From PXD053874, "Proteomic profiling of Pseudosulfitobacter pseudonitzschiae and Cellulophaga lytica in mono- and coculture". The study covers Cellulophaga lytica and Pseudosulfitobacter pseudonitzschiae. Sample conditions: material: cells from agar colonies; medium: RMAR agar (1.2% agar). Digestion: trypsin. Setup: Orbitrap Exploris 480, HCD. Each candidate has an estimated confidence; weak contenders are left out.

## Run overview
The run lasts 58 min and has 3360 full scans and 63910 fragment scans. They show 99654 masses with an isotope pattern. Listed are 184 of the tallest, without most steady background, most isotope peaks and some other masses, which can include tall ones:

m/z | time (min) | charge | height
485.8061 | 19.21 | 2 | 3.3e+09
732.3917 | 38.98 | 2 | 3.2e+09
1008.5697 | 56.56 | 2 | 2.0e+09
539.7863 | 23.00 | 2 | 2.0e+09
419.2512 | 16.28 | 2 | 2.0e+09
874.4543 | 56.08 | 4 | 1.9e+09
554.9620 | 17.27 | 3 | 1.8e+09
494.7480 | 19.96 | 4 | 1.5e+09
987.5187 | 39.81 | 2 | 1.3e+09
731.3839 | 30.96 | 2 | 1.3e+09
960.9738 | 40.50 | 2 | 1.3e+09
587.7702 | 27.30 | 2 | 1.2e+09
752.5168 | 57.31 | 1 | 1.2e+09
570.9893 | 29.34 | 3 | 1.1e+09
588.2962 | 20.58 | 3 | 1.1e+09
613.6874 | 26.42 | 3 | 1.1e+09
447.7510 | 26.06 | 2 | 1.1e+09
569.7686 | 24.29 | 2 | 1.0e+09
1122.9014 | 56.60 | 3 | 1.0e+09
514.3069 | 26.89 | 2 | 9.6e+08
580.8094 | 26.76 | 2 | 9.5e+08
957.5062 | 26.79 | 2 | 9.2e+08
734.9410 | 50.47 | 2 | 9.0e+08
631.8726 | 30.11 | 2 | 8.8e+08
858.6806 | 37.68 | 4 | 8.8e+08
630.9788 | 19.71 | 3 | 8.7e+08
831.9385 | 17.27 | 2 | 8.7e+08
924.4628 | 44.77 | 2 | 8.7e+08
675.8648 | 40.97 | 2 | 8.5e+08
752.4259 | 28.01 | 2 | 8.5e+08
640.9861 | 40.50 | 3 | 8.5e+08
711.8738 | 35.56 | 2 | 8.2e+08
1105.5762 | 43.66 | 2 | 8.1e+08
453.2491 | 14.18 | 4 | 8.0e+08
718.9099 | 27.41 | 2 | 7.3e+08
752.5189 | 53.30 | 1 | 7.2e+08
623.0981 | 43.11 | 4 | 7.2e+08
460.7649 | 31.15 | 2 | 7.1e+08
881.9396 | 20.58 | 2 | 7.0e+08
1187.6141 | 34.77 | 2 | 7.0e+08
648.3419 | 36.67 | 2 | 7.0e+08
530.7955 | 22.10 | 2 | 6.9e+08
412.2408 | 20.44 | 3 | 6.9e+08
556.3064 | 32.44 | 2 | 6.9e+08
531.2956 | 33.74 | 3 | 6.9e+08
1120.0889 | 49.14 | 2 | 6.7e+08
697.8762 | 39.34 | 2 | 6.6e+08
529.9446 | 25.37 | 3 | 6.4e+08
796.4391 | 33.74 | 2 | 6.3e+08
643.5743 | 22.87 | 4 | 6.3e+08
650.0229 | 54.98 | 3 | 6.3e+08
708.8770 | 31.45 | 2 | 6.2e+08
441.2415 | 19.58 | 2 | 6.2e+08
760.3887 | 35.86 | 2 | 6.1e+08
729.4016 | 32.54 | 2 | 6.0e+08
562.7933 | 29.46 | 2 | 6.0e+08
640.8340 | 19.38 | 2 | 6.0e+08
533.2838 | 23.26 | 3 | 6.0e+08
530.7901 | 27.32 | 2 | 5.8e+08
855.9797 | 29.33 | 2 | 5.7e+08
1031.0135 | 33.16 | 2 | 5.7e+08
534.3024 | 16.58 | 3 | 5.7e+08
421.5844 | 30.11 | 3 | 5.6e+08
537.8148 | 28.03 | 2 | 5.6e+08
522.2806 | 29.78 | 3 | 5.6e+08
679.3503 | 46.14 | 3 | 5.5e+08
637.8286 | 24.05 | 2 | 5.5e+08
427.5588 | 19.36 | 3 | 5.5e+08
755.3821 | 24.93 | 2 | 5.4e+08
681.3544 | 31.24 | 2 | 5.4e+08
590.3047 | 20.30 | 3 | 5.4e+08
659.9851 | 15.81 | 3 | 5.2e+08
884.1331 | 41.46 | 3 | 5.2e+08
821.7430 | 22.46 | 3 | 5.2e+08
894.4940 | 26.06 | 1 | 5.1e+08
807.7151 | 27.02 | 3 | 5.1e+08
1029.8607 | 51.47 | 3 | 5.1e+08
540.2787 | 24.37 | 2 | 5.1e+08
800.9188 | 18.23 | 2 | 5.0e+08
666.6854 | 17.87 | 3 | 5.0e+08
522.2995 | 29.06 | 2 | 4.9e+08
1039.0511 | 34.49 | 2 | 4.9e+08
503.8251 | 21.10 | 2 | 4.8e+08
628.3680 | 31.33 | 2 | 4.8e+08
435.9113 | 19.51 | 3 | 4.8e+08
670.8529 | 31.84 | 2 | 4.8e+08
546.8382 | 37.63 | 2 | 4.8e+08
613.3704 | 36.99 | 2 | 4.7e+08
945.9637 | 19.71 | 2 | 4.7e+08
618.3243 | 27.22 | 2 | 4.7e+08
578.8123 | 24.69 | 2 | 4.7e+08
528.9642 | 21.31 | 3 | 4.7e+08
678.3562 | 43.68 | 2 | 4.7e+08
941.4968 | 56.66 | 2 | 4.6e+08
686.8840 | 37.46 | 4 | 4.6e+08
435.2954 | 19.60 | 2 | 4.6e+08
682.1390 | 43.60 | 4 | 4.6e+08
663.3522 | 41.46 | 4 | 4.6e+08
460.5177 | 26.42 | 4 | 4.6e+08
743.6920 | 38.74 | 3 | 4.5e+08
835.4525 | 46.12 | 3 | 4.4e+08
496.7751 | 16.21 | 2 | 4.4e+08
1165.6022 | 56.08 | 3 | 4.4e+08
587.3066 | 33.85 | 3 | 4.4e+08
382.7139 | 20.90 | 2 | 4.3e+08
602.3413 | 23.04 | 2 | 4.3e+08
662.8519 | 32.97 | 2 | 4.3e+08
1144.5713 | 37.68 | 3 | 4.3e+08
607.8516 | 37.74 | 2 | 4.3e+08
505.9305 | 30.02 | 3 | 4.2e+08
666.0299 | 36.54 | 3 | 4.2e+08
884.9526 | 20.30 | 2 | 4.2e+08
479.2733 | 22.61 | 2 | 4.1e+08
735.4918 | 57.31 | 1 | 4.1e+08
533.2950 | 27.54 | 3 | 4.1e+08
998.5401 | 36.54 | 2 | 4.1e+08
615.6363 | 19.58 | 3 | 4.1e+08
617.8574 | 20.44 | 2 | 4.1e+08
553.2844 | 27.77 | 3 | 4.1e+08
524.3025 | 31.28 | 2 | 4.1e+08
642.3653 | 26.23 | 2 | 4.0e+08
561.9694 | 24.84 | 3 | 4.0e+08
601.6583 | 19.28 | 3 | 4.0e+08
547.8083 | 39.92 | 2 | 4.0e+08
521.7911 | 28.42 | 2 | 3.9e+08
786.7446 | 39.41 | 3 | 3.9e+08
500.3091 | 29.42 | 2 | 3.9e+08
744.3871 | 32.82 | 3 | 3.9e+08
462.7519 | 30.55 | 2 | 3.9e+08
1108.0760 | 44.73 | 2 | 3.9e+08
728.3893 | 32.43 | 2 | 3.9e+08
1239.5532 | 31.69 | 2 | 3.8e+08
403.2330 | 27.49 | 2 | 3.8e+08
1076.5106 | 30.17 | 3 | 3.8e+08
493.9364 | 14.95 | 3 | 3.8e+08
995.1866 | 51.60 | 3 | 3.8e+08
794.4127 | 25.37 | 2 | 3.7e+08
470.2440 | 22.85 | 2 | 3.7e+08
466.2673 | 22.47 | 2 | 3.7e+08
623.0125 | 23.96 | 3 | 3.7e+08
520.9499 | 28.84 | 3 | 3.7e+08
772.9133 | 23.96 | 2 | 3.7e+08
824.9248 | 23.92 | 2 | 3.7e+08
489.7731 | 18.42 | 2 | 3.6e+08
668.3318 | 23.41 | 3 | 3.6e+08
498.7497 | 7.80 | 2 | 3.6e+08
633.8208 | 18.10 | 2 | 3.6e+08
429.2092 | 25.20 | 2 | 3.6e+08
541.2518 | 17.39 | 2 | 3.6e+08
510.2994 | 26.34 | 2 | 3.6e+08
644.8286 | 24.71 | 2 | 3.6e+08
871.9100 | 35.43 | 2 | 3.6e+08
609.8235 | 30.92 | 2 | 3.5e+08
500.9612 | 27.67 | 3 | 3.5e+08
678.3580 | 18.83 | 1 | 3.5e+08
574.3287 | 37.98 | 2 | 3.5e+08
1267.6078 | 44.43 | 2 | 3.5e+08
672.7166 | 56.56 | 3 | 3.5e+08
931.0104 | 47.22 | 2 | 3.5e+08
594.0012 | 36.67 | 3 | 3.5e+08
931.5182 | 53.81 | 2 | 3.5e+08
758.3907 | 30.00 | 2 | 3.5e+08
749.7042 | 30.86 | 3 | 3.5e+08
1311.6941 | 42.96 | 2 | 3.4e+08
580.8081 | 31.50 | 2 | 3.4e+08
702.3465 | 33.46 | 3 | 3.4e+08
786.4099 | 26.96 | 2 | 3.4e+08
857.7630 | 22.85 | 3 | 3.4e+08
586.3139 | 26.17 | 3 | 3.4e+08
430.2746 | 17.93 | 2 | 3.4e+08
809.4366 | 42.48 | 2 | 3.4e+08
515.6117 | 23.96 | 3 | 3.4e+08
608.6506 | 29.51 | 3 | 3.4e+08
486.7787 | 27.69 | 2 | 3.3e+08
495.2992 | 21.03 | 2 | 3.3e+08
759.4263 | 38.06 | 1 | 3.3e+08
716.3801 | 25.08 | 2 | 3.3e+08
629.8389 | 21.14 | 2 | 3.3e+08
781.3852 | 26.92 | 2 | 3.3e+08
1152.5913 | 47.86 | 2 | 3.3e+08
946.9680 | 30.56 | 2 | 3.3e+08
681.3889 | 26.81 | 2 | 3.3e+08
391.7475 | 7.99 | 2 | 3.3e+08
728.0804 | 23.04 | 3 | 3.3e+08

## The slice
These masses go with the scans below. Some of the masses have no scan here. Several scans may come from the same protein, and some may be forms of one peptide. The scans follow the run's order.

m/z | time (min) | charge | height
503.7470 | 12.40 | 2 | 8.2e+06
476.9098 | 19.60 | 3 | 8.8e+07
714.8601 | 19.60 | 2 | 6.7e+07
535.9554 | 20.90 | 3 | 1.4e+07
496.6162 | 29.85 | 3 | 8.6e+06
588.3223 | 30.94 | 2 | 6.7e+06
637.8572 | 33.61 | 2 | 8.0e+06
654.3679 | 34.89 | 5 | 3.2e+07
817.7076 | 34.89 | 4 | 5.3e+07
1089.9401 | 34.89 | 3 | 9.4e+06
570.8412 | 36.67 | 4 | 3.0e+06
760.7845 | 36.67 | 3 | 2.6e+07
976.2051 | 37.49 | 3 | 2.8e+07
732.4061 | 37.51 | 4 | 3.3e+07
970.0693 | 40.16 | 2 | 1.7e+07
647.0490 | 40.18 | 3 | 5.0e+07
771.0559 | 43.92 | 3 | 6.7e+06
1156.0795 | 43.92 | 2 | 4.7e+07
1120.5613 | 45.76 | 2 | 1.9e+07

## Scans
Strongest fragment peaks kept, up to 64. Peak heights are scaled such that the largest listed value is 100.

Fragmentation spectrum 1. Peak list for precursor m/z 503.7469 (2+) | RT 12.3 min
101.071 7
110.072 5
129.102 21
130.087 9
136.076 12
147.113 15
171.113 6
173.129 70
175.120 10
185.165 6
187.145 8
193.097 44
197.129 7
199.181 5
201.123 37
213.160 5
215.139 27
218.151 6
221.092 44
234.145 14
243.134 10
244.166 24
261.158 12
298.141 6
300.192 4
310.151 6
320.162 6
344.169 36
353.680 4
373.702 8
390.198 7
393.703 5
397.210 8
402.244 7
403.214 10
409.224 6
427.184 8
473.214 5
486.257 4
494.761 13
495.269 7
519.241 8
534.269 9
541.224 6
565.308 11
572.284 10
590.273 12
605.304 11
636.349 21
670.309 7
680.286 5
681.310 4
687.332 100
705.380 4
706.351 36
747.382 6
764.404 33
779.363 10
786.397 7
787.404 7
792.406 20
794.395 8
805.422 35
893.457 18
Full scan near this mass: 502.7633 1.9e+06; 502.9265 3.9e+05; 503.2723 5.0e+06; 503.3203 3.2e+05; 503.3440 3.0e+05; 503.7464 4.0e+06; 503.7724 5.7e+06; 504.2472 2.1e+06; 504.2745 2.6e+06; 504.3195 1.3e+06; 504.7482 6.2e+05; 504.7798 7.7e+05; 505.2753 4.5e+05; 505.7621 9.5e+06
Matches:
* GYVPAEENK (near certain)
Peak labels: y1-H2O 129.102 | y1-NH3 130.087 | imm Y 136.076 | y1 147.113 | a2 193.097 | b2 221.092 | y2 261.158 | internal PAE 298.141 | b3 320.162 | y6 2+ 344.169 | y3 390.198 | y7 2+ 393.703 | internal PAEE 427.184 | y4 519.241 | internal PAEEN 541.224 | y5 590.273 | y6-NH3 670.309 | y6 687.332 | y7 786.397
Probably co-isolated: SLVTAHYSK/2 at m/z 503.27, with b2 201.123 | y2 234.145 | b3 300.192 | y3 397.210 | y4 534.269 | y5 605.304 | y6 706.351 | y7 805.422

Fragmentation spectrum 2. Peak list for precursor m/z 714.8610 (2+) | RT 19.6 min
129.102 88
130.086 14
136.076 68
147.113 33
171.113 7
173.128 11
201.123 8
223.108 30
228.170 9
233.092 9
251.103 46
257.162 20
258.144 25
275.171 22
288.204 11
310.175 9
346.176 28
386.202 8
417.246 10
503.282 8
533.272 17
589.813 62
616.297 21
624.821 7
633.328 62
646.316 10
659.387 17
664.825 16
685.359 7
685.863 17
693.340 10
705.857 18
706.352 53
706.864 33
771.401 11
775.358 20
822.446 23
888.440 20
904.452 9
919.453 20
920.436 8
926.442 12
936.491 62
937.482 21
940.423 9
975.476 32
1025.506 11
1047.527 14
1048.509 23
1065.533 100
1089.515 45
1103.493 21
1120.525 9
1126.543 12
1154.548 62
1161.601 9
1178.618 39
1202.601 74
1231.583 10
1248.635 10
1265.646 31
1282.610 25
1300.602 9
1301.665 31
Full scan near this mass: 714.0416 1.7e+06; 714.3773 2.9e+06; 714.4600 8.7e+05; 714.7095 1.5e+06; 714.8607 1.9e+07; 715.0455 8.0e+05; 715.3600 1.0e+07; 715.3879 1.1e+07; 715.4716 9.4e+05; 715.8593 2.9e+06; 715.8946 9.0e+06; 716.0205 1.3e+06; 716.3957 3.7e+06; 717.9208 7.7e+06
Matches:
* YSIENYRVEQK (near certain)
Peak labels: y1-H2O 129.102 | y1-NH3 130.086 | imm Y 136.076 | y1 147.113 | internal SI-CO 173.128 | internal SI 201.123 | a2 223.108 | b2-H2O 233.092 | b2 251.103 | y2-H2O 257.162 | y2-NH3 258.144 | y2 275.171 | b3-H2O 346.176 | y3-H2O 386.202 | y4 503.282 | y8 2+ 533.272 | y9 2+ 589.813 | y10-NH3 2+ 624.821 | y10 2+ 633.328 | y5 659.387 | prec-H2O 2+ 705.857 | prec-NH3 2+ 706.352 | y6 822.446 | b7 926.442 | y7 936.491 | b8 1025.506 | y8-H2O 1047.527 | y8-NH3 1048.509 | y8 1065.533 | b9 1154.548 | y9-NH3 1161.601 | y9 1178.618 | y10 1265.646 | b10 1282.610

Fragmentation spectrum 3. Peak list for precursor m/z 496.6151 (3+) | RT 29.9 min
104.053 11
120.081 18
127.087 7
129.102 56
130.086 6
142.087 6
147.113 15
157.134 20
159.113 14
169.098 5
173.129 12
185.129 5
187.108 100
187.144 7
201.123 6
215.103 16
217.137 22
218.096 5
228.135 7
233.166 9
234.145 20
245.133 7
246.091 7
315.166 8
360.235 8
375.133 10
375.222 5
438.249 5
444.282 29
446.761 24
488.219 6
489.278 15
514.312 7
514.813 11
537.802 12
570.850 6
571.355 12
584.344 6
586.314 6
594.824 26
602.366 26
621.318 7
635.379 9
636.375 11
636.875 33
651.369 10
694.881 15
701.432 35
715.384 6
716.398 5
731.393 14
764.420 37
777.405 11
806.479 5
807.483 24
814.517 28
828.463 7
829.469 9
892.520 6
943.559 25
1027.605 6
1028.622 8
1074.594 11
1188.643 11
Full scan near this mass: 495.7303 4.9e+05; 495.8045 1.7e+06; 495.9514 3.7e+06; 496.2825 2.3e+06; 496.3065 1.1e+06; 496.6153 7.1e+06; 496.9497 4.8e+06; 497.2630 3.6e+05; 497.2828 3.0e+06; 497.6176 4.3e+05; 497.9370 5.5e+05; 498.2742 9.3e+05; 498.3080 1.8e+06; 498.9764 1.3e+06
Matches:
* VSINMEIVIEKGR (near certain)
Peak labels: imm M 104.053 | a2 159.113 | b2-H2O 169.098 | b2 187.108 | internal SIN 315.166 | y3 360.235 | internal NME 375.133 | internal INME 488.219 | y4 489.278 | y9 2+ 537.802 | y10-NH3 2+ 586.314 | y10 2+ 594.824 | y5 602.366 | y11 2+ 651.369 | y12 2+ 694.881 | y6 701.432 | y7 814.517 | y8 943.559 | y9 1074.594 | y10 1188.643

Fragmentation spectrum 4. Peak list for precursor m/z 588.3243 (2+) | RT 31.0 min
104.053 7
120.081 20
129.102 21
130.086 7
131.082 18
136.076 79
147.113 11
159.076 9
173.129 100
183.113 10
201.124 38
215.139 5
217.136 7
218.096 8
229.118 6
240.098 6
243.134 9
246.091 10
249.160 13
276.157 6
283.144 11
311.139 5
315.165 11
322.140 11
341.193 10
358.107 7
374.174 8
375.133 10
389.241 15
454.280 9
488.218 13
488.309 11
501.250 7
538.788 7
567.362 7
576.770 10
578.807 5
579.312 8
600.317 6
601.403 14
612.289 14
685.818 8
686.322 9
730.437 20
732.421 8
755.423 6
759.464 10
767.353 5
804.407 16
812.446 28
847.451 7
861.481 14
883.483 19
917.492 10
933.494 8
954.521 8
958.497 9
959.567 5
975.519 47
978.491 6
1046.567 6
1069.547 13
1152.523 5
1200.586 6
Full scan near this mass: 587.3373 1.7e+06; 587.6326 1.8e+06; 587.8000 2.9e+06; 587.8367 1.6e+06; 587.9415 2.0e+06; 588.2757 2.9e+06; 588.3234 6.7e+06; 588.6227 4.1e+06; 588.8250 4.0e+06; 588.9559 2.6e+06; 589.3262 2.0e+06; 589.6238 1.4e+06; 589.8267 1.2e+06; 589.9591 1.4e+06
Matches:
* SINMEIVIEK (near certain)
Peak labels: imm M 104.053 | y1-H2O 129.102 | y1-NH3 130.086 | y1 147.113 | a2 173.129 | b2-H2O 183.113 | b2 201.124 | y2 276.157 | b3 315.165 | internal MEI 374.174 | internal NME 375.133 | y3 389.241 | internal INME 488.218 | y4 488.309 | prec-H2O 2+ 579.312 | y5 601.403 | y6 730.437 | y7 861.481 | y8-NH3 958.497 | y8 975.519

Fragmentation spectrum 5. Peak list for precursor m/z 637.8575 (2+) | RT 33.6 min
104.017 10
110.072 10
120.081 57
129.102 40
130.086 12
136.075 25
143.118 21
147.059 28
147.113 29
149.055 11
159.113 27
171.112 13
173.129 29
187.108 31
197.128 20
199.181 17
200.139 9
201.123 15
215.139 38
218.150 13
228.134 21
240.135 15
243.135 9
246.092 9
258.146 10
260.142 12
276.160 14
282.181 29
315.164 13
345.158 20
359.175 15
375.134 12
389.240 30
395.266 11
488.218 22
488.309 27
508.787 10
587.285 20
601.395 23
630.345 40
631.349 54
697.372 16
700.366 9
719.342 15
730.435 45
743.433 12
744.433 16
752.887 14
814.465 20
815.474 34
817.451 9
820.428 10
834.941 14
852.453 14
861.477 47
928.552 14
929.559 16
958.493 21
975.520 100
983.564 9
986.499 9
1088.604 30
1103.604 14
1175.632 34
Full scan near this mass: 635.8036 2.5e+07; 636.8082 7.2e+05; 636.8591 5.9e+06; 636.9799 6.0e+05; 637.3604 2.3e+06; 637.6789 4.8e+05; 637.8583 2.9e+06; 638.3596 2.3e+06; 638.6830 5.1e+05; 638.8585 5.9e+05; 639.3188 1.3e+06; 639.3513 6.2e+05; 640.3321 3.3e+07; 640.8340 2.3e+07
Relative to scan 4, this peptide measures about 99.07 Da heavier. Recurring here: scan 4's y1, y3, y4, y5, y6, y7 and y8.
Matches:
* VSINMEIVIEK (near certain)
Peak labels: y1-H2O 129.102 | y1-NH3 130.086 | y1 147.113 | a2 159.113 | b2 187.108 | y2-H2O 258.146 | b3-H2O 282.181 | internal SIN 315.164 | internal INM 359.175 | internal NME 375.134 | y3 389.240 | internal INME 488.218 | y4 488.309 | y5 601.395 | y6 730.435 | y7 861.477 | y8-NH3 958.493 | y8 975.520 | y9 1088.604 | y10 1175.632

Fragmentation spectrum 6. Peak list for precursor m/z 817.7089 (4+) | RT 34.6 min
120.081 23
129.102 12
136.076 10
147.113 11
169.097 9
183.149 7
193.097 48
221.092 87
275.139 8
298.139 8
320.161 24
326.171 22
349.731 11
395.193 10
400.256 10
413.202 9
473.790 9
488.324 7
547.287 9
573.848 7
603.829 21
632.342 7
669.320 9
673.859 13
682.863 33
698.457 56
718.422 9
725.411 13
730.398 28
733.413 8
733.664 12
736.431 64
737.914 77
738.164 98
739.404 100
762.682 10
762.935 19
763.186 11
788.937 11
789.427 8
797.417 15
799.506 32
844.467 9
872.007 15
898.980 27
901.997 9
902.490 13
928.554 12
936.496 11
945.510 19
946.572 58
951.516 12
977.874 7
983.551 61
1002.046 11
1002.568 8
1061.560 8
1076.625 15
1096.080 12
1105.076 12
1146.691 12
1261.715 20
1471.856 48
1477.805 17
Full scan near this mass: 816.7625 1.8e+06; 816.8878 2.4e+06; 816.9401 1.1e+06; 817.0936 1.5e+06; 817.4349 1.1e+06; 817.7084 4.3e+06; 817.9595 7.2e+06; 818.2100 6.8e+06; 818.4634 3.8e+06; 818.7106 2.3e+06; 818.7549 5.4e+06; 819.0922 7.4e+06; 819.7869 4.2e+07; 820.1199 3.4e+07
Relative to scan 1, this peptide measures about 2261.33 Da heavier. The peaks in common include scan 1's b2, b3 and y1.
Matches:
* GYVPAEENKKPGAAIGTIPIDSIFTPIKNVK (very likely)
Peak labels: imm F 120.081 | y1-H2O 129.102 | imm Y 136.076 | y1 147.113 | internal PA 169.097 | a2 193.097 | b2 221.092 | internal PAE 298.139 | b3 320.161 | internal PID 326.171 | y6 2+ 349.731 | y7 2+ 400.256 | internal PIDS 413.202 | y8 2+ 473.790 | y4 488.324 | y10 2+ 573.848 | internal PAEENK 669.320 | y6 698.457 | y13 2+ 736.431 | y28 4+ 737.914 | y28 4+ M+1 738.164 | y29 4+ 762.682 | y29 4+ M+1 762.935 | y29 4+ M+2 763.186 | y7 799.506 | y16 2+ 872.007 | b18 2+ 898.980 | y17 2+ 928.554 | y8 946.572 | y28 3+ 983.551 | b21 2+ 1061.560 | y21 2+ 1076.625 | b22-H2O 2+ 1096.080 | b22 2+ 1105.076 | y10 1146.691 | y11 1261.715 | y13 1471.856

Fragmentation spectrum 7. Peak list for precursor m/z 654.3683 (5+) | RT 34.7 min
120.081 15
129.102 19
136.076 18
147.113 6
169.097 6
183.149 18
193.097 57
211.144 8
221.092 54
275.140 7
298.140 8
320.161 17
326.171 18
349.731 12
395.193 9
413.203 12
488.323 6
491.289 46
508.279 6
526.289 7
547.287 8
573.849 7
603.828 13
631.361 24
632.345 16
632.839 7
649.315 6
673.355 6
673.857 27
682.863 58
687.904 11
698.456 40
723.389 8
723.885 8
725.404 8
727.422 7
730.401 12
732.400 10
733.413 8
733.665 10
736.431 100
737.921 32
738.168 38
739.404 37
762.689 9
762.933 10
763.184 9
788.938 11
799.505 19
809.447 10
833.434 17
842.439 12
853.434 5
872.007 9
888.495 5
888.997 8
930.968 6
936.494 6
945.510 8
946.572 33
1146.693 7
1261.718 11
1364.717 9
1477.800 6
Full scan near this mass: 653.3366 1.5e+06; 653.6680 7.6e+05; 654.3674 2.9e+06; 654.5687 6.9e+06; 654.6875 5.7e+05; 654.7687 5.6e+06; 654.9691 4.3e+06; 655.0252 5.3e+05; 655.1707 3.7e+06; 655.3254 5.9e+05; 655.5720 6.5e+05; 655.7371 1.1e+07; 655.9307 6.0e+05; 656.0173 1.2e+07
Same neutral mass as scan 6, at another charge and at about the same time. Shared peaks include scan 6's y6 2+, y7, y8, y10, y10 2+, y11, y13 2+ and y16 2+.
Matches:
* GYVPAEENKKPGAAIGTIPIDSIFTPIKNVK (very likely)
Peak labels: imm F 120.081 | y1-H2O 129.102 | imm Y 136.076 | y1 147.113 | internal PA 169.097 | internal IP-CO 183.149 | a2 193.097 | internal IP 211.144 | b2 221.092 | internal PAE 298.140 | b3 320.161 | internal PID 326.171 | y6 2+ 349.731 | internal PIDS 413.203 | y4 488.323 | y13 3+ 491.289 | internal PIDSI 526.289 | y10 2+ 573.849 | y11 2+ 631.361 | internal PIDSIF 673.355 | y12 2+ 687.904 | y6 698.456 | y13-H2O 2+ 727.422 | y13 2+ 736.431 | y7 799.505 | b17-H2O 2+ 833.434 | b17 2+ 842.439 | y16 2+ 872.007 | y8 946.572 | y10 1146.693 | y11 1261.718

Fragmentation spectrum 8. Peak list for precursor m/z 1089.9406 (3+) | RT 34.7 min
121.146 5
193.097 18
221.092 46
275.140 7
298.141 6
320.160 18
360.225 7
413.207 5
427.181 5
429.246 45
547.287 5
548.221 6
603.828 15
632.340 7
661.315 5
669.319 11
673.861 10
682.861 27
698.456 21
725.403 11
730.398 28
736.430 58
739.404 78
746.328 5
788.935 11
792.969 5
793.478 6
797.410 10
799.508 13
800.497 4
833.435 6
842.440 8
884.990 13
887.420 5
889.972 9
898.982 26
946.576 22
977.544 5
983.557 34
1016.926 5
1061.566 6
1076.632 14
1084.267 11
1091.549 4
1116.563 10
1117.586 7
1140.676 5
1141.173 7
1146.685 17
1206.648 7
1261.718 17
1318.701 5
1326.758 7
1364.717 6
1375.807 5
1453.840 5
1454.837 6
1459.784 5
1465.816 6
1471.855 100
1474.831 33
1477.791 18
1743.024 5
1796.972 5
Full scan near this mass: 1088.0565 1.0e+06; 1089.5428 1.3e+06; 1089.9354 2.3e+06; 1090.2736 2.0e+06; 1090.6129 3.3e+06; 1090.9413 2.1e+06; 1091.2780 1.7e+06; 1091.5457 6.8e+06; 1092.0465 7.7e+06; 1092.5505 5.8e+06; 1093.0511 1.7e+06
Same neutral mass as scan 7, in a different charge state and at about the same time. Shared peaks include that scan's b3, b17 2+, y6, y7, y8, y10, y11 and y13 2+.
Matches:
* GYVPAEENKKPGAAIGTIPIDSIFTPIKNVK (very likely)
Peak labels: a2 193.097 | b2 221.092 | internal PAE 298.141 | b3 320.160 | y3 360.225 | internal PIDS 413.207 | internal PAEE 427.181 | internal PAEENK 669.319 | y6 698.456 | y13 2+ 736.430 | b7 746.328 | y14 2+ 792.969 | y7 799.508 | b17-H2O 2+ 833.435 | b17 2+ 842.440 | b18-H2O 2+ 889.972 | b18 2+ 898.982 | y8 946.576 | y28 3+ 983.557 | b21 2+ 1061.566 | y21 2+ 1076.632 | prec-NH3 3+ 1084.267 | b10 1116.563 | y22 2+ 1140.676 | y22 2+ M+1 1141.173 | y10 1146.685 | y11 1261.718 | y13-H2O 1453.840 | y13-NH3 1454.837 | y28-H2O 2+ 1465.816 | y13 1471.855 | y28 2+ 1474.831 | y16 1743.024 | b18 1796.972

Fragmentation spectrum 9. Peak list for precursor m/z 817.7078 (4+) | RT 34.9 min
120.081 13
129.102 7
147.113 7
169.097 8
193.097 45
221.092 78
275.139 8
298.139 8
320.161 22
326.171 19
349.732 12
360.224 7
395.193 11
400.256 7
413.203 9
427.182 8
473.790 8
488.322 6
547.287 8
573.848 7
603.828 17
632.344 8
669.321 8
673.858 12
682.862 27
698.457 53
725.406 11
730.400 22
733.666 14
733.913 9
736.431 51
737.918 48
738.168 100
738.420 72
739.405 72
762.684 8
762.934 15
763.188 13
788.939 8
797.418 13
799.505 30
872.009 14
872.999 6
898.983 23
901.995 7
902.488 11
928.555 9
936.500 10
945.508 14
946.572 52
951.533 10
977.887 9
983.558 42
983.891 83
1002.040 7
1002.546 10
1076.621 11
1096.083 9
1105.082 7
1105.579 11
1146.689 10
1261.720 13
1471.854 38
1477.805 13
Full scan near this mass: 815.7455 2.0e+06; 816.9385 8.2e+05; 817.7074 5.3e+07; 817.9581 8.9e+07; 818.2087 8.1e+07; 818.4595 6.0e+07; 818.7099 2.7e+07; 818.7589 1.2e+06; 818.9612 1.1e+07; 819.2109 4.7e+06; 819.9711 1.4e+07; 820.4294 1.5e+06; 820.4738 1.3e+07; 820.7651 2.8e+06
Same neutral mass as scan 8, in a different charge state and at about the same time. Shared peaks include scan 8's y7, y8, y10, y11, y13, y13 2+, y21 2+ and y28 3+.
Matches:
* GYVPAEENKKPGAAIGTIPIDSIFTPIKNVK (near certain)
Peak labels: imm F 120.081 | y1-H2O 129.102 | y1 147.113 | internal PA 169.097 | a2 193.097 | b2 221.092 | internal PAE 298.139 | b3 320.161 | internal PID 326.171 | y6 2+ 349.732 | y3 360.224 | y7 2+ 400.256 | internal PIDS 413.203 | internal PAEE 427.182 | y8 2+ 473.790 | y4 488.322 | y10 2+ 573.848 | internal PAEENK 669.321 | y6 698.457 | y13 2+ 736.431 | y28 4+ 737.918 | y28 4+ M+1 738.168 | y28 4+ M+2 738.420 | y29 4+ 762.684 | y29 4+ M+1 762.934 | y29 4+ M+2 763.188 | y7 799.505 | y16 2+ 872.009 | b18 2+ 898.983 | y17 2+ 928.555 | y8 946.572 | y28 3+ 983.558 | y28 3+ M+1 983.891 | y21 2+ 1076.621 | b22-H2O 2+ 1096.083 | b22 2+ 1105.082 | b22 2+ M+1 1105.579 | y10 1146.689 | y11 1261.720 | y13 1471.854

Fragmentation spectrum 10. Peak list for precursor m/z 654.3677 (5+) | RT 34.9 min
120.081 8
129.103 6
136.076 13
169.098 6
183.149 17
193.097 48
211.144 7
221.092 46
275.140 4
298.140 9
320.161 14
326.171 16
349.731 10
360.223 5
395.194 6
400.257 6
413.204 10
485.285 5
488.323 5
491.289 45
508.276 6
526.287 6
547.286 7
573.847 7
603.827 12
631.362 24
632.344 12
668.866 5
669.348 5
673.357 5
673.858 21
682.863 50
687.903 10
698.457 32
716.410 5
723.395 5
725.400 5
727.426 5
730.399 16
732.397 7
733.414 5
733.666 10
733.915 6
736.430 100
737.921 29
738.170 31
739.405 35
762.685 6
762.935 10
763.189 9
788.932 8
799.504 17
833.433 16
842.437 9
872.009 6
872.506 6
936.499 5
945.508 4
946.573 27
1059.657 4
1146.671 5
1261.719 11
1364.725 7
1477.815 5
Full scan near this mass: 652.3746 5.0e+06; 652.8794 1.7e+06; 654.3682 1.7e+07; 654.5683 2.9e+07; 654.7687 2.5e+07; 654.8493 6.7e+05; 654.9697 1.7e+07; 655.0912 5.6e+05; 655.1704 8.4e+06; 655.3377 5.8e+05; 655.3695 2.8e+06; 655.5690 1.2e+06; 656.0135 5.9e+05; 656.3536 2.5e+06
Same neutral mass as scan 9, at another charge and at about the same time. The peaks in common include scan 9's y6 2+, y7, y7 2+, y8, y10 2+, y11, y13 2+ and y16 2+.
Matches:
* GYVPAEENKKPGAAIGTIPIDSIFTPIKNVK (very likely)
Peak labels: imm F 120.081 | y1-H2O 129.103 | imm Y 136.076 | internal PA 169.098 | internal IP-CO 183.149 | a2 193.097 | internal IP 211.144 | b2 221.092 | internal PAE 298.140 | b3 320.161 | internal PID 326.171 | y6 2+ 349.731 | y3 360.223 | y7 2+ 400.257 | internal PIDS 413.204 | y4 488.323 | y13 3+ 491.289 | internal PIDSI 526.287 | y10 2+ 573.847 | y11 2+ 631.362 | internal PIDSIF 673.357 | y12 2+ 687.903 | y6 698.457 | y13-H2O 2+ 727.426 | y13 2+ 736.430 | y7 799.504 | b17-H2O 2+ 833.433 | b17 2+ 842.437 | y16 2+ 872.009 | y16 2+ M+1 872.506 | y8 946.573 | y9 1059.657 | y11 1261.719

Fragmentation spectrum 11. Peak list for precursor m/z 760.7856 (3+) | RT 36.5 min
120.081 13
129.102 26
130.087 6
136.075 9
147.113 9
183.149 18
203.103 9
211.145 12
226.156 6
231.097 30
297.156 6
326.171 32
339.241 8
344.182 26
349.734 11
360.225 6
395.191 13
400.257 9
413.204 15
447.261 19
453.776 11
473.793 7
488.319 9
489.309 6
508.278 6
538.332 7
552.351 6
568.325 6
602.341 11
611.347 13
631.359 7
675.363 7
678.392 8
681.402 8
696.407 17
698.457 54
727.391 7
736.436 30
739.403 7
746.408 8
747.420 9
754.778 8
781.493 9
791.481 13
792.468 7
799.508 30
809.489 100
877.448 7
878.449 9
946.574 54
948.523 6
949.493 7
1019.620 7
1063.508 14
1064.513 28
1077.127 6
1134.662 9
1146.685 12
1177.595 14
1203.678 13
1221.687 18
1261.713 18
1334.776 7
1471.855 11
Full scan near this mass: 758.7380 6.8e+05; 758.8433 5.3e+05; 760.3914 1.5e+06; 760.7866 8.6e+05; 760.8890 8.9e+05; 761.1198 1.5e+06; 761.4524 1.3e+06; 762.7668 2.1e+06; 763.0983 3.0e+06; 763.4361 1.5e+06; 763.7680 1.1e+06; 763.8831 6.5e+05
Relative to scan 8, the neutral mass is about 987.46 Da lighter. Recurring here: that scan's y3, y6, y7, y8, y10, y11, y13 and y13 2+. Shifted by that mass: that scan's b18 to 809.489 (b9 here).
Matches:
* KPGAAIGTIPIDSIFTPIKNVK (near certain)
Peak labels: imm F 120.081 | y1-H2O 129.102 | y1-NH3 130.087 | y1 147.113 | internal IP-CO 183.149 | internal IP 211.145 | b2 226.156 | internal PGAA 297.156 | internal PID 326.171 | internal PIK 339.241 | y6 2+ 349.734 | y3 360.225 | y7 2+ 400.257 | internal PIDS 413.204 | b10 2+ 453.776 | y8 2+ 473.793 | y4 488.319 | b6 538.332 | internal PIKNV 552.351 | b13-H2O 2+ 602.341 | b13 2+ 611.347 | y11 2+ 631.359 | b8-H2O 678.392 | b8 696.407 | y6 698.457 | y13 2+ 736.436 | prec-H2O 3+ 754.778 | y7-H2O 781.493 | b9-H2O 791.481 | b9-NH3 792.468 | y7 799.508 | b9 809.489 | y8 946.574 | b11 1019.620 | b12 1134.662 | y10 1146.685 | b13-H2O 1203.678 | b13 1221.687 | y11 1261.713 | b14 1334.776 | y13 1471.855
Probably co-isolated: TELIDAMAADAGITK/2 at m/z 760.39, with b2 231.097 | b3 344.182 | y8 746.408 | y9 877.448 | y11 1063.508

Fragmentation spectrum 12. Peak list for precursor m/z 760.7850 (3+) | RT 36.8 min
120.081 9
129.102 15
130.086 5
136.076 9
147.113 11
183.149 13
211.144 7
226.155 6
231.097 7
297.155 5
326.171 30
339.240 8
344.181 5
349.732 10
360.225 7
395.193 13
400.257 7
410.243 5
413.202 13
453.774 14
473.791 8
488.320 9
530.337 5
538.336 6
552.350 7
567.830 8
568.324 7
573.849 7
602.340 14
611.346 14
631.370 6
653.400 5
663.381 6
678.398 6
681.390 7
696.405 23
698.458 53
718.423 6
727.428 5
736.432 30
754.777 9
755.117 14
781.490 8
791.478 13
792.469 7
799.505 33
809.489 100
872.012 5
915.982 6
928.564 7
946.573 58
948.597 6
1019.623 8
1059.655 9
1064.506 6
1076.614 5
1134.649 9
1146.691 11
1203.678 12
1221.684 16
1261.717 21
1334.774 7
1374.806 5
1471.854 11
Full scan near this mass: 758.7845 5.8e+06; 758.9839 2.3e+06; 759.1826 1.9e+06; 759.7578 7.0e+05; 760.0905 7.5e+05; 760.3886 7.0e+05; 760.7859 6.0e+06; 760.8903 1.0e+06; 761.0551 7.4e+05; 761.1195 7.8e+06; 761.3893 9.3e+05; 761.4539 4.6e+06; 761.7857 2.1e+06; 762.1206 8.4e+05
The same precursor as scan 11 and at about the same time. Shared peaks include scan 11's y7, y7 2+, y8, y8 2+, y10, y11, y13 and y13 2+.
Matches:
* KPGAAIGTIPIDSIFTPIKNVK (near certain)
Peak labels: imm F 120.081 | y1-H2O 129.102 | y1-NH3 130.086 | y1 147.113 | internal IP-CO 183.149 | internal IP 211.144 | b2 226.155 | internal PGAA 297.155 | internal PID 326.171 | internal PIK 339.240 | y6 2+ 349.732 | y3 360.225 | y7 2+ 400.257 | internal PGAAI 410.243 | internal PIDS 413.202 | b10 2+ 453.774 | y8 2+ 473.791 | y4 488.320 | y9 2+ 530.337 | b6 538.336 | internal PIKNV 552.350 | b12 2+ 567.830 | y10 2+ 573.849 | b13-H2O 2+ 602.340 | b13 2+ 611.346 | b8-H2O 678.398 | b8 696.405 | y6 698.458 | y13-H2O 2+ 727.428 | y13 2+ 736.432 | prec-H2O 3+ 754.777 | prec-H2O 3+ M+1 755.117 | y7-H2O 781.490 | b9-H2O 791.478 | b9-NH3 792.469 | y7 799.505 | b9 809.489 | y16 2+ 872.012 | y8 946.573 | b11 1019.623 | y9 1059.655 | b12 1134.649 | y10 1146.691 | b13-H2O 1203.678 | b13 1221.684 | y11 1261.717 | b14 1334.774 | y12 1374.806 | y13 1471.854

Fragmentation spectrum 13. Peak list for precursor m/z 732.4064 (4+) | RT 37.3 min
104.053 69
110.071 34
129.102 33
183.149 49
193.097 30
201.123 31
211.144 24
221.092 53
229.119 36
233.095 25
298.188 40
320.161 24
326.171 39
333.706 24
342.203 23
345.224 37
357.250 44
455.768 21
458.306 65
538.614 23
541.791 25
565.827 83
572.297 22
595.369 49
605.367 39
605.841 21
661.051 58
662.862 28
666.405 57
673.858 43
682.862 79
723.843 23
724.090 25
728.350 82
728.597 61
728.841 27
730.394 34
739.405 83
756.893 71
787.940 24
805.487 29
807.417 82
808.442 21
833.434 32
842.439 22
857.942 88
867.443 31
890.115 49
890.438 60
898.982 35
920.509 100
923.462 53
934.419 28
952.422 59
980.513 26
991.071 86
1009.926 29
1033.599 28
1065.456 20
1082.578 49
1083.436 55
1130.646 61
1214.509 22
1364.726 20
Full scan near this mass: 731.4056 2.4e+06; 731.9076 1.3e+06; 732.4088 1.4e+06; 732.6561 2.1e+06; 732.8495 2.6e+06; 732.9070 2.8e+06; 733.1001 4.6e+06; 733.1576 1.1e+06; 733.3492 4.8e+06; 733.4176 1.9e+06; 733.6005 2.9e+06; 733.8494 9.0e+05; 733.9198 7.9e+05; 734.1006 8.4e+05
Relative to scan 8, the neutral mass is about 341.20 Da lighter. The peaks in common include that scan's b2, b3, b17 2+ and b18 2+. Shifted by that mass: scan 8's y6 to 357.250 (y3 here), y8 to 605.367 (y5 here), y10 to 805.487 (y7 here), y11 to 920.509 (y8 here), y13 to 1130.646 (y10 here).
Matches:
* GYVPAEENKKPGAAIGTIPIDSIFTPIK (very likely)
Peak labels: y1-H2O 129.102 | a2 193.097 | b2 221.092 | b3 320.161 | internal PID 326.171 | y3 357.250 | y10 2+ 565.827 | y5 605.367 | y7 805.487 | b17-H2O 2+ 833.434 | b17 2+ 842.439 | b18 2+ 898.982 | y8 920.509 | y9 1033.599 | y10 1130.646
Probably co-isolated: EMSYRDGLMMTTGMNKGDMIAHILGR/4 at m/z 732.85, with y3 345.224 | y4 458.306 | y5 595.369 | y6 666.405 | b8 952.422 | y10 1082.578 | b10 1214.509

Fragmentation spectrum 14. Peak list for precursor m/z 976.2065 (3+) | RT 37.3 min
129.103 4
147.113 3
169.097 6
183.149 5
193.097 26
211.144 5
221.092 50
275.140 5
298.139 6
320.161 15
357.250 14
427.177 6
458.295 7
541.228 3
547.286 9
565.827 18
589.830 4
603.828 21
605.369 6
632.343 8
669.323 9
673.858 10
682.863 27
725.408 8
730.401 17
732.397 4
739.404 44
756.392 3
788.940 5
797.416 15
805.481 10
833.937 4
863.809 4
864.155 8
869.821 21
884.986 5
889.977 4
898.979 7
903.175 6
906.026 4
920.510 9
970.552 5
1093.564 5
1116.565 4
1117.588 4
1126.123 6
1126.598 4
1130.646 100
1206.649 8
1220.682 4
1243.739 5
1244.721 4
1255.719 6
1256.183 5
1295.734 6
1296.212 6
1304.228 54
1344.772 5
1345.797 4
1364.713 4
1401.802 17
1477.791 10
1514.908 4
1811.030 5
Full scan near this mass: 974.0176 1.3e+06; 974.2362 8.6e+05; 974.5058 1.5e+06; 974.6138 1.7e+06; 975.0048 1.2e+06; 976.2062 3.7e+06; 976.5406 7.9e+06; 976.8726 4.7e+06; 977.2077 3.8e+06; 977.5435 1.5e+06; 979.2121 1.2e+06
Same neutral mass as scan 13, at another charge and at about the same time. Shared peaks include scan 13's b3, b18 2+, y3, y5, y7, y8, y10 and y10 2+.
Matches:
* GYVPAEENKKPGAAIGTIPIDSIFTPIK (near certain)
Peak labels: y1-H2O 129.103 | y1 147.113 | internal PA 169.097 | internal IP-CO 183.149 | a2 193.097 | internal IP 211.144 | b2 221.092 | internal PAE 298.139 | b3 320.161 | y3 357.250 | y4 458.295 | internal PAEEN 541.228 | y10 2+ 565.827 | y5 605.369 | internal PAEENK 669.323 | y7 805.481 | b17-NH3 2+ 833.937 | y25 3+ 869.821 | b18-H2O 2+ 889.977 | b18 2+ 898.979 | y18 2+ 906.026 | y8 920.510 | b10 1116.565 | y10 1130.646 | y11 1243.739 | y25 2+ 1304.228 | y12 1344.772 | y13 1401.802 | y14 1514.908 | y18 1811.030

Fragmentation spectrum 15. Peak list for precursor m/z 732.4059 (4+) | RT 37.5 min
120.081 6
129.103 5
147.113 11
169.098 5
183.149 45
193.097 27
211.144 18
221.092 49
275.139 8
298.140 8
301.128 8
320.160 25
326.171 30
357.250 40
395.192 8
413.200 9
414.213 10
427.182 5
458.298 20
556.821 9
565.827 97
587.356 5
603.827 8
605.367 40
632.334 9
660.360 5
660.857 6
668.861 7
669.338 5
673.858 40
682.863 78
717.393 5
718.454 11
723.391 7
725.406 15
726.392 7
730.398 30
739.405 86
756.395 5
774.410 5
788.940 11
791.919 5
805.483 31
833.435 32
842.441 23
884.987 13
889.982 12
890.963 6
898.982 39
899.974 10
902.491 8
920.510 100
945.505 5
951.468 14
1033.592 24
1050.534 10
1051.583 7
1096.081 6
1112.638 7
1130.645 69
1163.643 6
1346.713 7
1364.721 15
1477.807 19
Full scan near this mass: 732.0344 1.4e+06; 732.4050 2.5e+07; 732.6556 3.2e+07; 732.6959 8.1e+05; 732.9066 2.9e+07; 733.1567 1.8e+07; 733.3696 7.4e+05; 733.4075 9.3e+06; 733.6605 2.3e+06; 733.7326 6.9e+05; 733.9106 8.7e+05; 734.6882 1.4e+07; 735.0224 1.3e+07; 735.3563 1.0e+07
Same precursor as scan 13 and at about the same time. The peaks in common include that scan's b18 2+, y3, y5, y7, y8, y9, y10 and y10 2+.
Matches:
* GYVPAEENKKPGAAIGTIPIDSIFTPIK (very likely)
Peak labels: imm F 120.081 | y1-H2O 129.103 | y1 147.113 | internal PA 169.098 | internal IP-CO 183.149 | a2 193.097 | internal IP 211.144 | b2 221.092 | internal PAE 298.140 | b3 320.160 | internal PID 326.171 | y3 357.250 | internal PIDS 413.200 | internal PAEE 427.182 | y4 458.298 | y10-H2O 2+ 556.821 | y10 2+ 565.827 | y5-H2O 587.356 | y5 605.367 | y6 718.454 | b16 2+ 791.919 | y7 805.483 | b17-H2O 2+ 833.435 | b17 2+ 842.441 | b18-H2O 2+ 889.982 | b18 2+ 898.982 | y8-H2O 902.491 | y8 920.510 | y9 1033.592 | b22-H2O 2+ 1096.081 | y10-H2O 1112.638 | y10 1130.645

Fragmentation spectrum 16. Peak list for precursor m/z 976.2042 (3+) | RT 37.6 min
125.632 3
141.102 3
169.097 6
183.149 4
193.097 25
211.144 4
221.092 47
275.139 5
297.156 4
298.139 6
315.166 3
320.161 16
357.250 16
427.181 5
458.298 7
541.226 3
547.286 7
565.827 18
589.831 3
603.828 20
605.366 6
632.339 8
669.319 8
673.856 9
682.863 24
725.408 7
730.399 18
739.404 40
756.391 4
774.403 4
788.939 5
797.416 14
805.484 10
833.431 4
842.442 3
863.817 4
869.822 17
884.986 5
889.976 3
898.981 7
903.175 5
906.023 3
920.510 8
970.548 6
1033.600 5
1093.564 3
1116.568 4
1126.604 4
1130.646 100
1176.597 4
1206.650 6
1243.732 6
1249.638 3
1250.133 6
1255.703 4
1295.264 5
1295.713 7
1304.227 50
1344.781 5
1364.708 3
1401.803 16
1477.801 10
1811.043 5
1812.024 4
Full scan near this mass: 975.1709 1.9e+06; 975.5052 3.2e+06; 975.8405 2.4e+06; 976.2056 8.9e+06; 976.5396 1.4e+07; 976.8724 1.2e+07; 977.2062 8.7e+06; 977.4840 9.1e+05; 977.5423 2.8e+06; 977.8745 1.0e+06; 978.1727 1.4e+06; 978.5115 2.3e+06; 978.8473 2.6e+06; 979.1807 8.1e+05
The same neutral mass as scan 15, in a different charge state and at about the same time. The peaks in common include that scan's y3, y4, y5, y7, y8, y9, y10 and y10 2+.
Matches:
* GYVPAEENKKPGAAIGTIPIDSIFTPIK (near certain)
Peak labels: internal PA-CO 141.102 | internal PA 169.097 | internal IP-CO 183.149 | a2 193.097 | internal IP 211.144 | b2 221.092 | internal PGAA 297.156 | internal PAE 298.139 | b3 320.161 | y3 357.250 | internal PAEE 427.181 | y4 458.298 | internal PAEEN 541.226 | y10 2+ 565.827 | y5 605.366 | internal PAEENK 669.319 | y7 805.484 | b17-H2O 2+ 833.431 | b17 2+ 842.442 | y25 3+ 869.822 | b18-H2O 2+ 889.976 | b18 2+ 898.981 | y18 2+ 906.023 | y8 920.510 | y9 1033.600 | b10 1116.568 | y10 1130.646 | y11 1243.732 | y24 2+ 1255.703 | y25-NH3 2+ 1295.713 | y25 2+ 1304.227 | y12 1344.781 | y13 1401.803 | y18 1811.043

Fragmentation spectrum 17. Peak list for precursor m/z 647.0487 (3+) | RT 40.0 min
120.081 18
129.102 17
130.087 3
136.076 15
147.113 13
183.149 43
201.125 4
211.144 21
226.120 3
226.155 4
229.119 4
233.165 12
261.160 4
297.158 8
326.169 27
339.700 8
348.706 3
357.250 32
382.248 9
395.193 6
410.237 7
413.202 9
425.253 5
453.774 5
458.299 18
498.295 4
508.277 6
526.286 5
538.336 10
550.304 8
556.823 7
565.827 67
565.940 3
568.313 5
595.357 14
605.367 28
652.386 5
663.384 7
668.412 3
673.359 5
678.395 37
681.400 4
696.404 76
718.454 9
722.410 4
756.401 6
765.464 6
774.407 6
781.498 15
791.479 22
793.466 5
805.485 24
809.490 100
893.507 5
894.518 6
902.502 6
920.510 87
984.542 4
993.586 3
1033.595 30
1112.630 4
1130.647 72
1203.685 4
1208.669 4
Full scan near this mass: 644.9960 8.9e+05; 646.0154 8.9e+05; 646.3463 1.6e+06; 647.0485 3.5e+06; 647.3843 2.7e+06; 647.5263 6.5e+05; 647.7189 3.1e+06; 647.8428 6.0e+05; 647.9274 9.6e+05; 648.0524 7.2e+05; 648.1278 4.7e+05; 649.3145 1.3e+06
Compared with scan 12, the neutral mass is about 341.21 Da lighter. The peaks in common include scan 12's b2, b6, b8, b9, b10 2+ and y1. Moved by the same mass: scan 12's y6 to 357.250 (y3 here), y7 to 458.299 (y4 here), y8 to 605.367 (y5 here), y9 to 718.454 (y6 here), y10 to 805.485 (y7 here).
Matches:
* KPGAAIGTIPIDSIFTPIK (near certain)
Peak labels: imm F 120.081 | y1-H2O 129.102 | y1-NH3 130.087 | y1 147.113 | internal IP-CO 183.149 | internal SI 201.125 | internal IP 211.144 | internal PGA 226.120 | b2 226.155 | internal ID 229.119 | b6-NH3 2+ 261.160 | internal PGAA 297.158 | internal PID 326.169 | b8-H2O 2+ 339.700 | b8 2+ 348.706 | y3 357.250 | internal PIDS 413.202 | b5 425.253 | b10 2+ 453.774 | y4 458.299 | internal PIDSI 526.286 | b6 538.336 | y10-H2O 2+ 556.823 | y10 2+ 565.827 | b7 595.357 | y5 605.367 | a8 668.412 | internal PIDSIF 673.359 | b8-H2O 678.395 | b8 696.404 | y6 718.454 | a9 781.498 | b9-H2O 791.479 | y15 2+ 793.466 | y7 805.485 | b9 809.490 | y8-H2O 902.502 | y8 920.510 | y9 1033.595 | y10-H2O 1112.630 | y10 1130.647 | b13-H2O 1203.685

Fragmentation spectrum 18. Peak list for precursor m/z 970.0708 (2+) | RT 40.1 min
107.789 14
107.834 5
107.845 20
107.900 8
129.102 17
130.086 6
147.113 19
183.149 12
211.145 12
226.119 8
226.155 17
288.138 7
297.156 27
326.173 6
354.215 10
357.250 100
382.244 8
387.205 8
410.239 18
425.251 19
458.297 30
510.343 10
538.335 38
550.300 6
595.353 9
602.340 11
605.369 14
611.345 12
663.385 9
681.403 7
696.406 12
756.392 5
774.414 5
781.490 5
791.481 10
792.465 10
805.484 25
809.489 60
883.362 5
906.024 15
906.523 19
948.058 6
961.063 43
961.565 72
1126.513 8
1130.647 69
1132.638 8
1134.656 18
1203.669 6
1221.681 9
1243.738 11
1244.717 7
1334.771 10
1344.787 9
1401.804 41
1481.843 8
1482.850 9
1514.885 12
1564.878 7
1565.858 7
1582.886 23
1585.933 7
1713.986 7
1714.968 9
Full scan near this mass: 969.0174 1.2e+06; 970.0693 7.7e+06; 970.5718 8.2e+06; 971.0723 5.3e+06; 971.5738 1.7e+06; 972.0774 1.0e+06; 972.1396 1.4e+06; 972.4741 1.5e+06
Same neutral mass as scan 17, at another charge and at about the same time. Shared peaks include that scan's b8, b9, y1, y3, y4, y5, y7 and y10.
Matches:
* KPGAAIGTIPIDSIFTPIK (near certain)
Peak labels: y1-H2O 129.102 | y1-NH3 130.086 | y1 147.113 | internal IP-CO 183.149 | internal IP 211.145 | internal PGA 226.119 | b2 226.155 | internal PGAA 297.156 | internal PID 326.173 | b4 354.215 | y3 357.250 | internal PGAAI 410.239 | b5 425.251 | y4 458.297 | a6 510.343 | b6 538.335 | b7 595.353 | b13-H2O 2+ 602.340 | y5 605.369 | b13 2+ 611.345 | b8 696.406 | a9 781.490 | b9-H2O 791.481 | b9-NH3 792.465 | y7 805.484 | b9 809.489 | y18 2+ 906.024 | y18 2+ M+1 906.523 | prec-H2O 2+ 961.063 | prec-NH3 2+ 961.565 | y10 1130.647 | b12 1134.656 | b13-H2O 1203.669 | b13 1221.681 | y11 1243.738 | b14 1334.771 | y12 1344.787 | y13 1401.804 | b15 1481.843 | b15 M+1 1482.850 | y14 1514.885 | b16-H2O 1564.878 | b16-NH3 1565.858 | b16 1582.886 | y15 1585.933 | y17 1713.986

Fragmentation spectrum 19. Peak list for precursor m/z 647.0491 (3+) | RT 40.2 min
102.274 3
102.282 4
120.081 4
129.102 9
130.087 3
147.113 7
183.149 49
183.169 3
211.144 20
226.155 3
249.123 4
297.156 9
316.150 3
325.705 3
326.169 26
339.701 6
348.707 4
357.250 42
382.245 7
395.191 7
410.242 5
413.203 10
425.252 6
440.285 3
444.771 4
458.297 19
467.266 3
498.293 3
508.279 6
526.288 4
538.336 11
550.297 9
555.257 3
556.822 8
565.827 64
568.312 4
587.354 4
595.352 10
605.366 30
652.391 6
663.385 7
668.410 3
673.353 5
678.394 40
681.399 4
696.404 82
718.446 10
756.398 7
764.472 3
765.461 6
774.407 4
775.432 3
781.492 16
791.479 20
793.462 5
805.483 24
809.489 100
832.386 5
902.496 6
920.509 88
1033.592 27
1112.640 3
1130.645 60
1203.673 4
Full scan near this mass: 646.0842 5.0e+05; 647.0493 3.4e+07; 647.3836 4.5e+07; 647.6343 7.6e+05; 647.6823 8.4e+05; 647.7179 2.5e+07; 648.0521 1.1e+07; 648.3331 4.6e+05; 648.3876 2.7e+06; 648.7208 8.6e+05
Same precursor as scan 17 and at about the same time. The peaks in common include scan 17's y5, y6, y7, y8, y9, y10, y10 2+ and y15 2+.
Matches:
* KPGAAIGTIPIDSIFTPIK (near certain)
Peak labels: imm F 120.081 | y1-H2O 129.102 | y1-NH3 130.087 | y1 147.113 | internal IP-CO 183.149 | internal IP 211.144 | b2 226.155 | internal FT 249.123 | internal PGAA 297.156 | internal IDS 316.150 | internal PID 326.169 | b8-H2O 2+ 339.701 | b8 2+ 348.707 | y3 357.250 | internal PGAAI 410.242 | internal PIDS 413.203 | b5 425.252 | y4-H2O 440.285 | b10-H2O 2+ 444.771 | y4 458.297 | internal PIDSI 526.288 | b6 538.336 | y10-H2O 2+ 556.822 | y10 2+ 565.827 | y5-H2O 587.354 | b7 595.352 | y5 605.366 | a8 668.410 | internal PIDSIF 673.353 | b8-H2O 678.394 | b8 696.404 | y6 718.446 | a9 781.492 | b9-H2O 791.479 | y15 2+ 793.462 | y7 805.483 | b9 809.489 | y8-H2O 902.496 | y8 920.509 | y9 1033.592 | y10-H2O 1112.640 | y10 1130.645 | b13-H2O 1203.673

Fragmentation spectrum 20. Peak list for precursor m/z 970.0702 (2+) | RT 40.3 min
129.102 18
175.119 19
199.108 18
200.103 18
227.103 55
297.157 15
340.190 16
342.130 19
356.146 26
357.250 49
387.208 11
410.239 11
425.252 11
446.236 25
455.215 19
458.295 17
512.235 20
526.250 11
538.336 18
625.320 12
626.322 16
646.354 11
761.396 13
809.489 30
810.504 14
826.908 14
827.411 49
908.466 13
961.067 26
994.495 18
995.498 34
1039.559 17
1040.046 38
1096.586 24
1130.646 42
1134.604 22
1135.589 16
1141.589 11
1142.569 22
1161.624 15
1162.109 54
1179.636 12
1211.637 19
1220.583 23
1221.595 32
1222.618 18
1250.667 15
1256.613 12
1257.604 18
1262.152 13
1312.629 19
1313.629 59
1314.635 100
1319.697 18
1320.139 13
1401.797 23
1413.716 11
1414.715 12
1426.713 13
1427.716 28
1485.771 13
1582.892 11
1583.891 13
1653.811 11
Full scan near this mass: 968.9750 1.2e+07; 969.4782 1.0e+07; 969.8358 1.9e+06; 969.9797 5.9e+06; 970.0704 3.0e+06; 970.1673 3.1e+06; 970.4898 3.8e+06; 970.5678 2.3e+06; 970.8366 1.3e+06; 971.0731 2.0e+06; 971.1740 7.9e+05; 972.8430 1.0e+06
Same neutral mass as scan 19, at another charge and at about the same time. Recurring here: scan 19's b5, b6, b9, y3, y4 and y10.
Matches:
* KPGAAIGTIPIDSIFTPIK (very likely)
Peak labels: y1-H2O 129.102 | y3 357.250 | b5 425.252 | y4 458.295 | b6 538.336 | b9 809.489 | prec-H2O 2+ 961.067 | y10 1130.646 | y13 1401.797 | b16 1582.892 | b16 M+1 1583.891
Probably co-isolated: GLDPEIGNFSFNSIGVDR/2 at m/z 968.97, with y1 175.119 | y4 446.236 | b5 512.235 | b6 625.320 | y6 646.354 | y9 994.495 | y12 1312.629

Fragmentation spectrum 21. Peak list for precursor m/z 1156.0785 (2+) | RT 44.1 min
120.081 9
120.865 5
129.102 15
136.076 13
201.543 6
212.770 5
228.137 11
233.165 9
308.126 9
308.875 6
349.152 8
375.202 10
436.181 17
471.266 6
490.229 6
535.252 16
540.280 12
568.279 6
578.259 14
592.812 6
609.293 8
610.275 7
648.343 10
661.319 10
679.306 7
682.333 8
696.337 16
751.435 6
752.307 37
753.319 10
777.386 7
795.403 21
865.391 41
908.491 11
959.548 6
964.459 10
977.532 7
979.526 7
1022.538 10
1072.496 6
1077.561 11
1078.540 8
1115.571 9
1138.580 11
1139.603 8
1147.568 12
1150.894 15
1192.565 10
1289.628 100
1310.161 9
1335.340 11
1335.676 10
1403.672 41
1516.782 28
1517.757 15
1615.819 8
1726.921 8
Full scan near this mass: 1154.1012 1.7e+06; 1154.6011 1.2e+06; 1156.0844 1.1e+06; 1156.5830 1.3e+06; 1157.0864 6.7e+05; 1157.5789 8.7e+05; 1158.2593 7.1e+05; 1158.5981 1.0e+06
Matches:
* FISGYQVLNPDLVIC[+71.0371]NMDAK (very likely)
Peak labels: imm F 120.081 | y1-H2O 129.102 | imm Y 136.076 | internal QV 228.137 | a2 233.165 | internal SGY 308.126 | internal GYQ 349.152 | internal SGYQ 436.181 | a5 540.280 | b5 568.279 | y5 578.259 | b6-NH3 679.306 | b6 696.337 | y6 752.307 | b7-H2O 777.386 | b7 795.403 | y7 865.391 | b8 908.491 | y8 964.459 | b9 1022.538 | prec-NH3 2+ 1147.568 | y10 1192.565 | y11 1289.628 | y12 1403.672 | y14 1615.819

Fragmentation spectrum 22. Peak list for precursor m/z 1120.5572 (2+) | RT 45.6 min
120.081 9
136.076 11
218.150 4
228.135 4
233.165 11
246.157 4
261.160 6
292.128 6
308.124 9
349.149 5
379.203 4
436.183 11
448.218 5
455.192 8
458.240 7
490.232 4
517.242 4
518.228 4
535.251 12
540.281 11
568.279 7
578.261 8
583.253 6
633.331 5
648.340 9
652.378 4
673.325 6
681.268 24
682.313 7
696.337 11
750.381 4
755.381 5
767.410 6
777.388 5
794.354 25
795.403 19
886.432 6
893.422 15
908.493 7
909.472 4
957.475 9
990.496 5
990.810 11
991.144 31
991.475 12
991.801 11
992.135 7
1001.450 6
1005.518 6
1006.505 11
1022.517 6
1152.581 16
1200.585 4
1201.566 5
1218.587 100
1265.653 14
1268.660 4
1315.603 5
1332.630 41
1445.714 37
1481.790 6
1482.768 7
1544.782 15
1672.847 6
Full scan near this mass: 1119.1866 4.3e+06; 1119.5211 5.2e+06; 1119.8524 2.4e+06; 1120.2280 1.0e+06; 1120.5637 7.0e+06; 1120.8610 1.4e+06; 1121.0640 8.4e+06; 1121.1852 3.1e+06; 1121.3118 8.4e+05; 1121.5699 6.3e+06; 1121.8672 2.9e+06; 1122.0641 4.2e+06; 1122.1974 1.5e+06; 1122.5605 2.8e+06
Compared with scan 21, this peptide measures about 71.04 Da lighter. Recurring here: that scan's b5, b6, b7, b8 and y5. Moved by the same mass: scan 21's y6 to 681.268, y7 to 794.354, y8 to 893.422, y11 to 1218.587, y12 to 1332.630.
Matches:
* FISGYQVLNPDLVICNMDAK (very likely)
Peak labels: imm F 120.081 | imm Y 136.076 | y2 218.150 | internal QV 228.135 | a2 233.165 | b2 261.160 | internal YQ 292.128 | internal SGY 308.124 | internal GYQ 349.149 | internal SGYQ 436.183 | internal GYQV 448.218 | a5 540.281 | b5 568.279 | y5 578.261 | y6 681.268 | b6 696.337 | a7 767.410 | b7-H2O 777.388 | y7 794.354 | b7 795.403 | y8 893.422 | b8 908.493 | y9 1006.505 | y11-H2O 1200.585 | y11-NH3 1201.566 | y11 1218.587 | y12-NH3 1315.603 | y12 1332.630 | y13 1445.714 | y14 1544.782 | y15 1672.847

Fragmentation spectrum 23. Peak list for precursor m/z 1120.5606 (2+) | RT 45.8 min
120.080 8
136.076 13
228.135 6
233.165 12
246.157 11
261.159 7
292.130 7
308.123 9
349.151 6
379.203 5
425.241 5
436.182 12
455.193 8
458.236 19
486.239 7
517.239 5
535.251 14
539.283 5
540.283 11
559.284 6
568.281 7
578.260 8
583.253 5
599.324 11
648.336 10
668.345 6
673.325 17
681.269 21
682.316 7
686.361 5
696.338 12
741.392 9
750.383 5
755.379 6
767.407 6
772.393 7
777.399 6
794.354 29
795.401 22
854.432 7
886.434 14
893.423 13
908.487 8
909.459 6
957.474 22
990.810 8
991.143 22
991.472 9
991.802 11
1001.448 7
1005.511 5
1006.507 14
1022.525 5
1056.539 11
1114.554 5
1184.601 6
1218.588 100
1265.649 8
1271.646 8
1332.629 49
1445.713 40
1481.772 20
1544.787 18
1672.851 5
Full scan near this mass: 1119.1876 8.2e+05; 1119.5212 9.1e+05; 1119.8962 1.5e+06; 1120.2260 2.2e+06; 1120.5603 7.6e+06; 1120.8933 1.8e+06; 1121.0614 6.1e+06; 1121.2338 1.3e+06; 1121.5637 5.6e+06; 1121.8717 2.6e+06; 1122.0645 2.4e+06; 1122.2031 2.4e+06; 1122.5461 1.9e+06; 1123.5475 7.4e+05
The same precursor as scan 22 and at about the same time. Recurring here: that scan's y7, y8, y9, y11, y12, y13, y14 and y15.
Matches:
* FISGYQVLNPDLVICNMDAK (very likely)
Peak labels: imm F 120.080 | imm Y 136.076 | internal QV 228.135 | a2 233.165 | b2 261.159 | internal YQ 292.130 | internal SGY 308.123 | internal GYQ 349.151 | internal PDLV 425.241 | internal SGYQ 436.182 | a5 540.283 | b5 568.281 | y5 578.260 | a6 668.345 | y6 681.269 | b6 696.338 | a7 767.407 | b7-H2O 777.399 | y7 794.354 | b7 795.401 | y8 893.423 | b8 908.487 | y16-H2O 2+ 909.459 | b9-NH3 1005.511 | y9 1006.507 | b9 1022.525 | y11 1218.588 | y12 1332.629 | y13 1445.713 | y14 1544.787 | y15 1672.851

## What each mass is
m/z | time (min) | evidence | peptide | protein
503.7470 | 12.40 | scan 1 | GYVPAEENK | rpoA
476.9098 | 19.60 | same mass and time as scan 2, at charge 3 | YSIENYRVEQK | rpoA
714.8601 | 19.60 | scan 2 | YSIENYRVEQK | rpoA
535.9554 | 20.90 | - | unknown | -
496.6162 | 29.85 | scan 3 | VSINMEIVIEKGR | rpoA
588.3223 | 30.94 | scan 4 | SINMEIVIEK | rpoA
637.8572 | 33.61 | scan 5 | VSINMEIVIEK | rpoA
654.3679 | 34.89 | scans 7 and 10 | GYVPAEENKKPGAAIGTIPIDSIFTPIKNVK | rpoA
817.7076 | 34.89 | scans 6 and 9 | GYVPAEENKKPGAAIGTIPIDSIFTPIKNVK | rpoA
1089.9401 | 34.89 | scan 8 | GYVPAEENKKPGAAIGTIPIDSIFTPIKNVK | rpoA
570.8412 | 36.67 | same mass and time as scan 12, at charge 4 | KPGAAIGTIPIDSIFTPIKNVK | rpoA
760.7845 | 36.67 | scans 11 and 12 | KPGAAIGTIPIDSIFTPIKNVK | rpoA
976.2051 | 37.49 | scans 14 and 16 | GYVPAEENKKPGAAIGTIPIDSIFTPIK | rpoA
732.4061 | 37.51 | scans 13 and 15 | GYVPAEENKKPGAAIGTIPIDSIFTPIK | rpoA
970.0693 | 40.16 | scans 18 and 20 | KPGAAIGTIPIDSIFTPIK | rpoA
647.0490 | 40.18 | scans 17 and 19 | KPGAAIGTIPIDSIFTPIK | rpoA
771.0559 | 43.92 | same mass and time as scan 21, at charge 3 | FISGYQVLNPDLVIC[+71.0371]NMDAK | rpoA
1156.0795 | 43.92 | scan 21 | FISGYQVLNPDLVIC[+71.0371]NMDAK | rpoA
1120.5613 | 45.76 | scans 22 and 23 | FISGYQVLNPDLVICNMDAK | rpoA

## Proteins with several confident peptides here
- Scans 1, 2, 3, 4, 5, 6, 7, 8, 9, 10, 11, 12, 13, 14, 15, 16, 17, 18, 19, 20, 21, 22 and 23: 10 peptides of DNA-directed RNA polymerase subunit alpha (rpoA, F0RF18). These scans cover residues 118-192 of its 330 residues.